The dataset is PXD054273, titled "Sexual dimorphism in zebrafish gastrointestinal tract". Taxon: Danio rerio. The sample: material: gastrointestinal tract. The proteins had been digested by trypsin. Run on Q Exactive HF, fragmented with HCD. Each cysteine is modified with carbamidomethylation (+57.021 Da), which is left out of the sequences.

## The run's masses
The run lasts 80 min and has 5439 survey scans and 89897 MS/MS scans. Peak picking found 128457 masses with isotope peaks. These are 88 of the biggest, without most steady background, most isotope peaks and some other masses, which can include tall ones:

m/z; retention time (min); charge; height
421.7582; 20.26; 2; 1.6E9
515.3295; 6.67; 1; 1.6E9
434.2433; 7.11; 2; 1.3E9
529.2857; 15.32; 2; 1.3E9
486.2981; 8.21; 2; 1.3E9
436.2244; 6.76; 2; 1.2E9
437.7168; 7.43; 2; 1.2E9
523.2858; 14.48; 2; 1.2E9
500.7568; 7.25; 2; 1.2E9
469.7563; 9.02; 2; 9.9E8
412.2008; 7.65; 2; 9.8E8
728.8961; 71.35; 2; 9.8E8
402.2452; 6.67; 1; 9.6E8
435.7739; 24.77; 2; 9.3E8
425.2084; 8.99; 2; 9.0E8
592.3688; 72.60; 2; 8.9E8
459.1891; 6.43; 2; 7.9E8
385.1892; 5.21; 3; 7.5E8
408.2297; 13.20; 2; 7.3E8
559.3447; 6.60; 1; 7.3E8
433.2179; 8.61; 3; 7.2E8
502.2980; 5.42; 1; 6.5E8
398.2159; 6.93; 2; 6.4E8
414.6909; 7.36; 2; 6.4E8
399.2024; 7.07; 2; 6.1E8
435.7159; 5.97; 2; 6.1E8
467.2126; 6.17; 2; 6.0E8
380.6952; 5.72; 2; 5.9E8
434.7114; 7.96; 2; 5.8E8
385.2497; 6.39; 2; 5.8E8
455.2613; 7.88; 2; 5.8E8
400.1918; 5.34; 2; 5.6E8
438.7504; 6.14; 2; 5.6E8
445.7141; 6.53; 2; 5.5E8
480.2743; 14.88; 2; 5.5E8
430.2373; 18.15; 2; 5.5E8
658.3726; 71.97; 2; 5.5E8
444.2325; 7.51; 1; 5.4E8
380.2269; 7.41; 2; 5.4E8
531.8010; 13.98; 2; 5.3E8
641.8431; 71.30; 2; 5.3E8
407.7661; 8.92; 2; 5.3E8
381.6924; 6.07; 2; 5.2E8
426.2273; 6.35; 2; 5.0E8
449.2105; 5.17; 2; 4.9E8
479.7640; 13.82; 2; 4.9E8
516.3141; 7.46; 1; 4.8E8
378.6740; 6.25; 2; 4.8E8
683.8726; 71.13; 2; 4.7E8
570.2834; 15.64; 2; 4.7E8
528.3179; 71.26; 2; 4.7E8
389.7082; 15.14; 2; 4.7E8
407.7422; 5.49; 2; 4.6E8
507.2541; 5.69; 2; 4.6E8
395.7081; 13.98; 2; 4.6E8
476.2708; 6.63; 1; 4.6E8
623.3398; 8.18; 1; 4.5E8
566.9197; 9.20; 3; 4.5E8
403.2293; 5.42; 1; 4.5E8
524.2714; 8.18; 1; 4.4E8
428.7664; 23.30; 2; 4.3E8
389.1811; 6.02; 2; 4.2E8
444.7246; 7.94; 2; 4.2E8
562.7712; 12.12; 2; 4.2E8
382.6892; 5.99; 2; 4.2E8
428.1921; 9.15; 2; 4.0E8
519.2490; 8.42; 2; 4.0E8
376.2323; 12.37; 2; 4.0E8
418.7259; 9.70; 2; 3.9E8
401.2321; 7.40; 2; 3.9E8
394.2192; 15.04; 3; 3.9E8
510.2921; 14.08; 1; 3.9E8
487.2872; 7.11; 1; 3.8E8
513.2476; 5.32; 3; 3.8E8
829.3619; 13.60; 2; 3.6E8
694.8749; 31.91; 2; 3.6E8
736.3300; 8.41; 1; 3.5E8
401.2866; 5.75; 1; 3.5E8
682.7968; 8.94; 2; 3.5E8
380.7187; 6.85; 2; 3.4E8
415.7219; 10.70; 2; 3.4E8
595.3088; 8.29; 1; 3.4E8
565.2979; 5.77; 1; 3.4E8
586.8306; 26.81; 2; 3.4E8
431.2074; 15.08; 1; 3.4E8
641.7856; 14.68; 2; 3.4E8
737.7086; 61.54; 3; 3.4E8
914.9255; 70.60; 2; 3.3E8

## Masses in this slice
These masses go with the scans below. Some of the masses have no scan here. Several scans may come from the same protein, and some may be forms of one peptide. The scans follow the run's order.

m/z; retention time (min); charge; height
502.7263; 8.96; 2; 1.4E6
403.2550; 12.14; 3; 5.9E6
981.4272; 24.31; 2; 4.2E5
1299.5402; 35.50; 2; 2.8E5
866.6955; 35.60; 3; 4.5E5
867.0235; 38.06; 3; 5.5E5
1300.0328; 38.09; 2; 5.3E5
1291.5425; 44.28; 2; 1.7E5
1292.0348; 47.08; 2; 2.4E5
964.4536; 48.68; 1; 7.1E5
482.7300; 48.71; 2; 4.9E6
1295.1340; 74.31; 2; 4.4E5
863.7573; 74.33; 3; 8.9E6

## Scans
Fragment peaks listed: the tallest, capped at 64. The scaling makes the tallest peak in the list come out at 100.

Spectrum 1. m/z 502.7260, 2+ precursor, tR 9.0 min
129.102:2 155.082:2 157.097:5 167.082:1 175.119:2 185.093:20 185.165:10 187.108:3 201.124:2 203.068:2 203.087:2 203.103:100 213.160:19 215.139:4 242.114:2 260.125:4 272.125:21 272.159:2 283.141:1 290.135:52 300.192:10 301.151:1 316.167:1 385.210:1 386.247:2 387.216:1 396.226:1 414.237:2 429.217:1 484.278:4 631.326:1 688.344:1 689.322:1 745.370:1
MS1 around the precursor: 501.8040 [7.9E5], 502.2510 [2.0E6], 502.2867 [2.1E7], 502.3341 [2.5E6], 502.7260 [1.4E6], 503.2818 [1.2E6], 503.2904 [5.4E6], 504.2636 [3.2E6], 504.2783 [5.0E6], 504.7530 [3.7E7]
Candidates, best first:
- GDSGGPLNCK, 0.75
- something else, 0.25
From: Ela3l protein (ela3l, Q504D4), if the peptide is right
Ions assigned:
- 631.33: y5
- 316.17: y5^2
- 688.34: y6
- 745.37: y7
- 129.10: y1-H2O

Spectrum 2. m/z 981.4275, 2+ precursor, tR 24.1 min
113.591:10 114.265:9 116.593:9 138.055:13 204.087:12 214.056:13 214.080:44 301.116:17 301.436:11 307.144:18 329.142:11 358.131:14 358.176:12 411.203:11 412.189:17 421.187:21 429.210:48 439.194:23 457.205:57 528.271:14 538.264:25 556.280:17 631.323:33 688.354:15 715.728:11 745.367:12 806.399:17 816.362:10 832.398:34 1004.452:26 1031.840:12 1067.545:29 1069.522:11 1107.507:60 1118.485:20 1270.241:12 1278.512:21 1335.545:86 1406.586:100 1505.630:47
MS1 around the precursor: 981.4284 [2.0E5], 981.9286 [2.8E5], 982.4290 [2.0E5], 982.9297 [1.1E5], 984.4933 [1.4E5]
Candidates, best first:
- AGGDGVVAGCNGDSGGPLNCK, 0.99
From: Ela3l protein (ela3l, Q504D4)
Ions assigned:
- 307.14: y2
- 421.19: y3
- 631.32: y5
- 688.35: y6
- 745.37: y7
- 832.40: y8
- 1004.45: y10
- 1118.49: y11
- 1278.51: y12
- 1335.55: y13
- 1406.59: y14
- 1505.63: y15
- 301.12: b4
- 358.13: b5
- 457.21: b6
- 556.28: b7
- 439.19: b6-H2O
- 538.26: b7-H2O
- 429.21: a6

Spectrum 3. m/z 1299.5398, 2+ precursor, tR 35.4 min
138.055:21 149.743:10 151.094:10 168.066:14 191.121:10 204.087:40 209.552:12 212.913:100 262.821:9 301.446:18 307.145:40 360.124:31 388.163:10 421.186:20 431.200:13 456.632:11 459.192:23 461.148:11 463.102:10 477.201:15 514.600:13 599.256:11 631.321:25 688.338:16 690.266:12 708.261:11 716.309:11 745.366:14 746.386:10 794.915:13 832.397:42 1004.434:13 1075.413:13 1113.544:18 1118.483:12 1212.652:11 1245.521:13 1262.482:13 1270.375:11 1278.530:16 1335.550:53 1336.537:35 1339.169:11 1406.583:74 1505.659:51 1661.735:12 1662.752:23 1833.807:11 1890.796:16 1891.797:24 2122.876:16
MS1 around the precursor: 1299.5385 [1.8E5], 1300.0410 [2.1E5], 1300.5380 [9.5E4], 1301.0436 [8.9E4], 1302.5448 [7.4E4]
Compared with scan 2, the neutral mass is about 636.22 Da heavier. Shared peaks include scan 2's y7, y8, y10, y11, y12, y13, y14 and y15.
Candidates, best first:
- ETM(+15.99)VCAGGDGVVAGCNGDSGGPLNCK, 0.99
From: Ela3l protein (ela3l, Q504D4)
Ions assigned:
- 307.15: y2
- 421.19: y3
- 631.32: y5
- 688.34: y6
- 745.37: y7
- 832.40: y8
- 1004.43: y10
- 1118.48: y11
- 1278.53: y12
- 1335.55: y13
- 1406.58: y14
- 1505.66: y15
- 1661.74: y17
- 1833.81: y19
- 1890.80: y20
- 477.20: b4
- 708.26: b6
- 360.12: b3-H2O
- 459.19: b4-H2O
- 690.27: b6-H2O
- 1075.41: b11-H2O
- 1245.52: b13-H2O
- 388.16: int(LNC)
- 1662.75: y17 13C
- 1891.80: y20 13C

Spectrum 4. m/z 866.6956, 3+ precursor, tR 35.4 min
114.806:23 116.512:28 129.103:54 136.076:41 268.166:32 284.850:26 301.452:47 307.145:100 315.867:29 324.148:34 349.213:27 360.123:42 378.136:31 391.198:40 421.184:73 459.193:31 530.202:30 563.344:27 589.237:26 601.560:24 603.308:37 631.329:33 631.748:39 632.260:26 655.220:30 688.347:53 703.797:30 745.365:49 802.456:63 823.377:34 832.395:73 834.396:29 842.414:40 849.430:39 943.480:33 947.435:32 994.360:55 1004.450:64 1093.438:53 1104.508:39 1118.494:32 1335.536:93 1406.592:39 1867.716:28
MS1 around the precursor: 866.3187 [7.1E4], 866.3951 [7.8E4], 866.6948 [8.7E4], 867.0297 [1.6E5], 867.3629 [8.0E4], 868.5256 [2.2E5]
Same neutral mass as scan 3, at another charge and at about the same time. Shared peaks include scan 3's y5, y6, y7, y8, y10, y11, y13 and y14.
Candidates, best first:
- ETM(+15.99)VCAGGDGVVAGCNGDSGGPLNCK, 0.99
From: Ela3l protein (ela3l, Q504D4)
Ions assigned:
- 307.15: y2
- 421.18: y3
- 631.33: y5
- 688.35: y6
- 745.37: y7
- 832.40: y8
- 947.44: y9
- 1004.45: y10
- 1118.49: y11
- 1335.54: y13
- 1406.59: y14
- 703.80: y14^2
- 378.14: b3
- 994.36: b10
- 1093.44: b11
- 129.10: y1-H2O
- 360.12: b3-H2O
- 459.19: b4-H2O
- 268.17: int(GPL)

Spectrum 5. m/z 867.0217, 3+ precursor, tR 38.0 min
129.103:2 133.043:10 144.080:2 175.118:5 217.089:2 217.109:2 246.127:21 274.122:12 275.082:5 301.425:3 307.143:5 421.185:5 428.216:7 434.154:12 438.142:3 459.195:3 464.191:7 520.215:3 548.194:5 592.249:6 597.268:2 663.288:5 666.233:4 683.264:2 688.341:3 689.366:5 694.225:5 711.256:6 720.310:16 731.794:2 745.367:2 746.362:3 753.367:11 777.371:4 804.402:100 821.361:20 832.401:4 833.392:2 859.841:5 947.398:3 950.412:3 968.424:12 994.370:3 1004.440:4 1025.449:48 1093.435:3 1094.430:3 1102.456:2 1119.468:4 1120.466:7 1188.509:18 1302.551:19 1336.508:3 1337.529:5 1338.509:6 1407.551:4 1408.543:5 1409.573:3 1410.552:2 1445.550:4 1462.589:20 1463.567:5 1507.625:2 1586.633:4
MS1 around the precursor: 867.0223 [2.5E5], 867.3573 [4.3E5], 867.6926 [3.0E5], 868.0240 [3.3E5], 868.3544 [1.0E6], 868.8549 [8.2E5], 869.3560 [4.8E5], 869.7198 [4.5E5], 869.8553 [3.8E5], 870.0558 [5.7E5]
Relative to scan 3, this peptide measures about 0.98 Da heavier. Recurring here: that scan's y2, y3, y6, y7, y8 and y10. Shifted by that mass: scan 3's y11 to 1119.47, y13 to 1336.51, y14 to 1407.55.
Candidates, best first:
- ETM(+15.99)VCAGGDGVVAGCN(+0.98)GDSGGPLNCK, 0.90
From: Ela3l protein (ela3l, Q504D4)
Ions assigned:
- 307.14: y2
- 421.19: y3
- 688.34: y6
- 745.37: y7
- 832.40: y8
- 1004.44: y10
- 1119.47: y11
- 1336.51: y13
- 1407.55: y14
- 994.37: b10
- 1093.44: b11
- 129.10: y1-H2O
- 1102.46: y11-NH3
- 459.20: b4-H2O
- 1302.55: b14-H2O
- 1462.59: b15-H2O
- 133.04: imm(C(cam))
- 1094.43: b11 13C
- 1408.54: y14 13C

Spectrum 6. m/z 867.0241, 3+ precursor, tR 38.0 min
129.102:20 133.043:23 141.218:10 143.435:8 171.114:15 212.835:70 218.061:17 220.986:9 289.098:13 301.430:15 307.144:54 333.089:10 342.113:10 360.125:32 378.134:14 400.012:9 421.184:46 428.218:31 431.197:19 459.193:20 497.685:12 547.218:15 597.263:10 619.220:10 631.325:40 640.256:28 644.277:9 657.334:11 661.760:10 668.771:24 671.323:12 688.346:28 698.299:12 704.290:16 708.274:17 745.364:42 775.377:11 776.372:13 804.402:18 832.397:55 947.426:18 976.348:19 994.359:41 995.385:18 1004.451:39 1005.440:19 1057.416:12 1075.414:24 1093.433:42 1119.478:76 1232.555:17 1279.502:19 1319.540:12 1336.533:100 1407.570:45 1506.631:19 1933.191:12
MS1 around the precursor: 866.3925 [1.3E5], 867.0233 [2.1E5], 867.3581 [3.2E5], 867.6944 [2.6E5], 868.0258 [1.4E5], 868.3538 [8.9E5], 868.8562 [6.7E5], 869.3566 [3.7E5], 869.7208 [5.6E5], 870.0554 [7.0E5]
Same precursor as scan 5 and at about the same time. Shared peaks include that scan's y3, y6, y7, y8, y10, y11, y13 and y14.
Candidates, best first:
- ETM(+15.99)VCAGGDGVVAGCN(+0.98)GDSGGPLNCK, 0.99
From: Ela3l protein (ela3l, Q504D4)
Ions assigned:
- 307.14: y2
- 421.18: y3
- 631.33: y5
- 688.35: y6
- 745.36: y7
- 832.40: y8
- 947.43: y9
- 1004.45: y10
- 1119.48: y11
- 1279.50: y12
- 640.26: y12^2
- 1336.53: y13
- 668.77: y13^2
- 1407.57: y14
- 704.29: y14^2
- 1506.63: y15
- 378.13: b3
- 708.27: b6
- 994.36: b10
- 1093.43: b11
- 129.10: y1-H2O
- 671.32: y6-NH3
- 360.13: b3-H2O
- 459.19: b4-H2O
- 619.22: b5-H2O
- 644.28: b6-CH4SO
- 976.35: b10-H2O
- 1075.41: b11-H2O
- 171.11: int(VA)
- 218.06: int(GC)
- 289.10: int(CAG)
- 333.09: int(GCN(+0.98))
- 133.04: imm(C(cam))

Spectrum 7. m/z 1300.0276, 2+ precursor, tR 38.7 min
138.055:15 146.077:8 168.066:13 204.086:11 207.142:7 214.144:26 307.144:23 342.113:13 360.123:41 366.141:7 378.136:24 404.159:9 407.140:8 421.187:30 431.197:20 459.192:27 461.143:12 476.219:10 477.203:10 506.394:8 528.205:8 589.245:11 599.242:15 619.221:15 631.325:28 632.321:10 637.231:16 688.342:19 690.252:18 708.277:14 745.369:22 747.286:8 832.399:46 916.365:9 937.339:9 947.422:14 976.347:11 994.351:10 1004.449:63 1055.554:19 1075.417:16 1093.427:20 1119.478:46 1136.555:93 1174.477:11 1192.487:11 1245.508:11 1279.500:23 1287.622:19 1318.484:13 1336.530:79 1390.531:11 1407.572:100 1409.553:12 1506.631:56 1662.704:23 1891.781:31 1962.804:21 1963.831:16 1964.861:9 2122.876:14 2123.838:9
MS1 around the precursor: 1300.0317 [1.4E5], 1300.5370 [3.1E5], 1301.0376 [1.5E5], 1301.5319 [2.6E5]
The same neutral mass as scan 5, in a different charge state. Recurring here: that scan's y3, y6, y7, y8, y10, y11, y13 and y14.
Candidates, best first:
- ETM(+15.99)VCAGGDGVVAGCN(+0.98)GDSGGPLNCK, 0.99
From: Ela3l protein (ela3l, Q504D4)
Ions assigned:
- 307.14: y2
- 421.19: y3
- 631.33: y5
- 688.34: y6
- 745.37: y7
- 832.40: y8
- 947.42: y9
- 1004.45: y10
- 1119.48: y11
- 1279.50: y12
- 1336.53: y13
- 1407.57: y14
- 1506.63: y15
- 1662.70: y17
- 1891.78: y20
- 1962.80: y21
- 2122.88: y22
- 378.14: b3
- 477.20: b4
- 637.23: b5
- 708.28: b6
- 937.34: b9
- 994.35: b10
- 1093.43: b11
- 1192.49: b12
- 404.16: y3-NH3
- 1390.53: y14-NH3
- 360.12: b3-H2O
- 459.19: b4-H2O
- 619.22: b5-H2O
- 690.25: b6-H2O
- 747.29: b7-H2O
- 976.35: b10-H2O
- 1075.42: b11-H2O
- 1174.48: b12-H2O
- 1245.51: b13-H2O
- 407.14: int(M(+15.99)VC)

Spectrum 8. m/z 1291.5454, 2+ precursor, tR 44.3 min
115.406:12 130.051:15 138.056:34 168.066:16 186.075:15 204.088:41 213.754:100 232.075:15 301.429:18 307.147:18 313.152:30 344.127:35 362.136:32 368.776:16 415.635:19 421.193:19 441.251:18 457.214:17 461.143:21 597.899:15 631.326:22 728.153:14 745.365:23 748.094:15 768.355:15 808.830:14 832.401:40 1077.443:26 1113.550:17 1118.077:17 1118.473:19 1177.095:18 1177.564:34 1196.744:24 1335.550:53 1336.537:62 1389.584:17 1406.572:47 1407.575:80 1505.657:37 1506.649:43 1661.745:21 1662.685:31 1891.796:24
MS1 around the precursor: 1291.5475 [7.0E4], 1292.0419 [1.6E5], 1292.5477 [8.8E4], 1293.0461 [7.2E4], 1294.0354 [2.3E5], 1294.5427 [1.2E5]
Against scan 4, this peptide measures about 15.99 Da lighter. Shared peaks include scan 4's y2, y3, y5, y7, y8, y11, y13 and y14. Shifted by that mass: that scan's b11 to 1077.44.
Candidates, best first:
- ETMVCAGGDGVVAGCNGDSGGPLNCK, 0.90
From: Ela3l protein (ela3l, Q504D4)
Ions assigned:
- 307.15: y2
- 421.19: y3
- 631.33: y5
- 745.37: y7
- 832.40: y8
- 1118.47: y11
- 1335.55: y13
- 1406.57: y14
- 1505.66: y15
- 1661.75: y17
- 362.14: b3
- 1077.44: b11
- 344.13: b3-H2O
- 1506.65: y15 13C

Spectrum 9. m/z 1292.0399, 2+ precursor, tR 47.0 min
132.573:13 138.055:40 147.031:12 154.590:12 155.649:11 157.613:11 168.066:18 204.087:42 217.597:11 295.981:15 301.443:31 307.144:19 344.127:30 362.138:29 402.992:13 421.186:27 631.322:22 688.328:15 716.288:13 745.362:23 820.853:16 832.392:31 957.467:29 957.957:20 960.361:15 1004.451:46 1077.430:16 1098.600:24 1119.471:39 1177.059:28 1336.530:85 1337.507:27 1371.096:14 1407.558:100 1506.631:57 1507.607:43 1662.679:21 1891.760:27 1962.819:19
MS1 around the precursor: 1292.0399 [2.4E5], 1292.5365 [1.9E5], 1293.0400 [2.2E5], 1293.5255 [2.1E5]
Compared with scan 8, this peptide measures about 0.99 Da heavier. Recurring here: scan 8's b3, b11, y2, y3, y5, y7 and y8. Shifted by that mass: that scan's y11 to 1119.47, y13 to 1336.53, y14 to 1407.56, y15 to 1506.63.
Candidates, best first:
- ETMVCAGGDGVVAGCN(+0.98)GDSGGPLNCK, 0.90
From: Ela3l protein (ela3l, Q504D4)
Ions assigned:
- 307.14: y2
- 421.19: y3
- 631.32: y5
- 745.36: y7
- 832.39: y8
- 1004.45: y10
- 1119.47: y11
- 1336.53: y13
- 1407.56: y14
- 1506.63: y15
- 1891.76: y20
- 1962.82: y21
- 362.14: b3
- 1077.43: b11
- 344.13: b3-H2O
- 960.36: b10-H2O

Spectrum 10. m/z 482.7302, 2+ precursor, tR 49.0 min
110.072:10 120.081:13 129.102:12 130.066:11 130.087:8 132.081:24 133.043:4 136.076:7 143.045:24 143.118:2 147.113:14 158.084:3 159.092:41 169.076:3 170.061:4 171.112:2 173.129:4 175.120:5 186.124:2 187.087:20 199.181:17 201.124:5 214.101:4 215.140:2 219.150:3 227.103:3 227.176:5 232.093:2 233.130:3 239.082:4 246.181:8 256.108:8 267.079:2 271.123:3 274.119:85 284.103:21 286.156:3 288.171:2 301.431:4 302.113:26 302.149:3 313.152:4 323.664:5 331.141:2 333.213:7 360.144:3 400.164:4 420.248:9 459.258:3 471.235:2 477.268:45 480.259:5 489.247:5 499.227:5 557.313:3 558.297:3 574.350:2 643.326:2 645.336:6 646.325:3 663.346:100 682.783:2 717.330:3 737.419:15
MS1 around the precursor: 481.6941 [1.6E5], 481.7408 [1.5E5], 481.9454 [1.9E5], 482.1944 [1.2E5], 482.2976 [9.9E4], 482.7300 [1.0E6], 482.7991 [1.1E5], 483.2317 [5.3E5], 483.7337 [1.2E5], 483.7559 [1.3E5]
Candidates, best first:
- DWWGSSVK, 0.99
From: Ela3l protein (ela3l, Q504D4)
Ions assigned:
- 147.11: y1
- 246.18: y2
- 333.21: y3
- 420.25: y4
- 477.27: y5
- 663.35: y6
- 302.11: b2
- 129.10: y1-H2O
- 130.09: y1-NH3
- 459.26: y5-H2O
- 645.34: y6-H2O
- 646.33: y6-NH3
- 323.66: y6-NH3^2
- 284.10: b2-H2O
- 274.12: a2
- 232.09: int(GSS)
- 331.14: int(WGS)
- 159.09: imm(W)

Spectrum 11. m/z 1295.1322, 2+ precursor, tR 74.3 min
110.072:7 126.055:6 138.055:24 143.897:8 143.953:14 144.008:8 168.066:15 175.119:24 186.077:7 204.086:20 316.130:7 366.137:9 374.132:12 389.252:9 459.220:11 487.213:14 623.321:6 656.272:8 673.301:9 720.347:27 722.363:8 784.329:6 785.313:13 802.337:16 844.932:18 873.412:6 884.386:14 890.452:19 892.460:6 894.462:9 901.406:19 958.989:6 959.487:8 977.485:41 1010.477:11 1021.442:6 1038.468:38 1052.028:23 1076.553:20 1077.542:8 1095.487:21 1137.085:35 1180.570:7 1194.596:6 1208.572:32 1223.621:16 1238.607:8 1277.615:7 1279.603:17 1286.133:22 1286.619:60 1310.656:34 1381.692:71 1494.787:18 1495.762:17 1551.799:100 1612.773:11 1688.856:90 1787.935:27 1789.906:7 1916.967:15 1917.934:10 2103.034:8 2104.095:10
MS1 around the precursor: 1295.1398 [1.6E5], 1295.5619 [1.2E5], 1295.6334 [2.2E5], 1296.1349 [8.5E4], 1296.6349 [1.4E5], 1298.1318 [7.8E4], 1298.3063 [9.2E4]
Candidates, best first:
- NSDGIWEVHGIASFVSGLGCNTIR, 0.99
From: Ela3l protein (ela3l, Q504D4)
Ions assigned:
- 175.12: y1
- 389.25: y3
- 720.35: y6
- 890.45: y8
- 977.49: y9
- 1076.55: y10
- 1223.62: y11
- 1310.66: y12
- 1381.69: y13
- 1494.79: y14
- 1551.80: y15
- 1688.86: y16
- 844.93: y16^2
- 1787.94: y17
- 894.46: y17^2
- 1916.97: y18
- 958.99: y18^2
- 2103.03: y19
- 1052.03: y19^2
- 1137.09: y21^2
- 1194.60: y22^2
- 374.13: b4
- 487.21: b5
- 673.30: b6
- 802.34: b7
- 901.41: b8
- 1038.47: b9
- 1095.49: b10
- 1208.57: b11
- 1279.60: b12
- 1612.77: b15
- 656.27: b6-NH3
- 784.33: b7-H2O
- 785.31: b7-NH3
- 884.39: b8-NH3
- 1021.44: b9-NH3
- 459.22: a5
- 873.41: a8
- 1010.48: a9
- 1180.57: a11
- 1286.13: p-H2O^2
- 1286.62: p-NH3^2
- 316.13: int(WE)
- 110.07: imm(H)
- 959.49: y18^2 13C

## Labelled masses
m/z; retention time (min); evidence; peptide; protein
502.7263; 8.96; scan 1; GDSGGPLNCK (uncertain); ela3l, if the peptide is right
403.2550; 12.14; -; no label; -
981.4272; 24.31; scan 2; AGGDGVVAGCNGDSGGPLNCK; ela3l
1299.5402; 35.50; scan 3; ETM(+15.99)VCAGGDGVVAGCNGDSGGPLNCK; ela3l
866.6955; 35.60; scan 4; ETM(+15.99)VCAGGDGVVAGCNGDSGGPLNCK; ela3l
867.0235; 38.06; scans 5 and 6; ETM(+15.99)VCAGGDGVVAGCN(+0.98)GDSGGPLNCK; ela3l
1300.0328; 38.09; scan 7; ETM(+15.99)VCAGGDGVVAGCN(+0.98)GDSGGPLNCK; ela3l
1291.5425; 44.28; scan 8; ETMVCAGGDGVVAGCNGDSGGPLNCK; ela3l
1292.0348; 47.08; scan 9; ETMVCAGGDGVVAGCN(+0.98)GDSGGPLNCK; ela3l
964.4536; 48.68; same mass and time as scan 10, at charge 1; DWWGSSVK; ela3l
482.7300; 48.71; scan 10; DWWGSSVK; ela3l
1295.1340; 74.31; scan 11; NSDGIWEVHGIASFVSGLGCNTIR; ela3l
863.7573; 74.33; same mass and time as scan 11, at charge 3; NSDGIWEVHGIASFVSGLGCNTIR; ela3l

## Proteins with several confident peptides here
- Scans 2, 3, 4, 5, 6, 7, 8, 9, 10 and 11: 4 peptides of Ela3l protein (ela3l, Q504D4). These scans cover residues 122-179 of its 201 residues. Scan 1 may belong here too.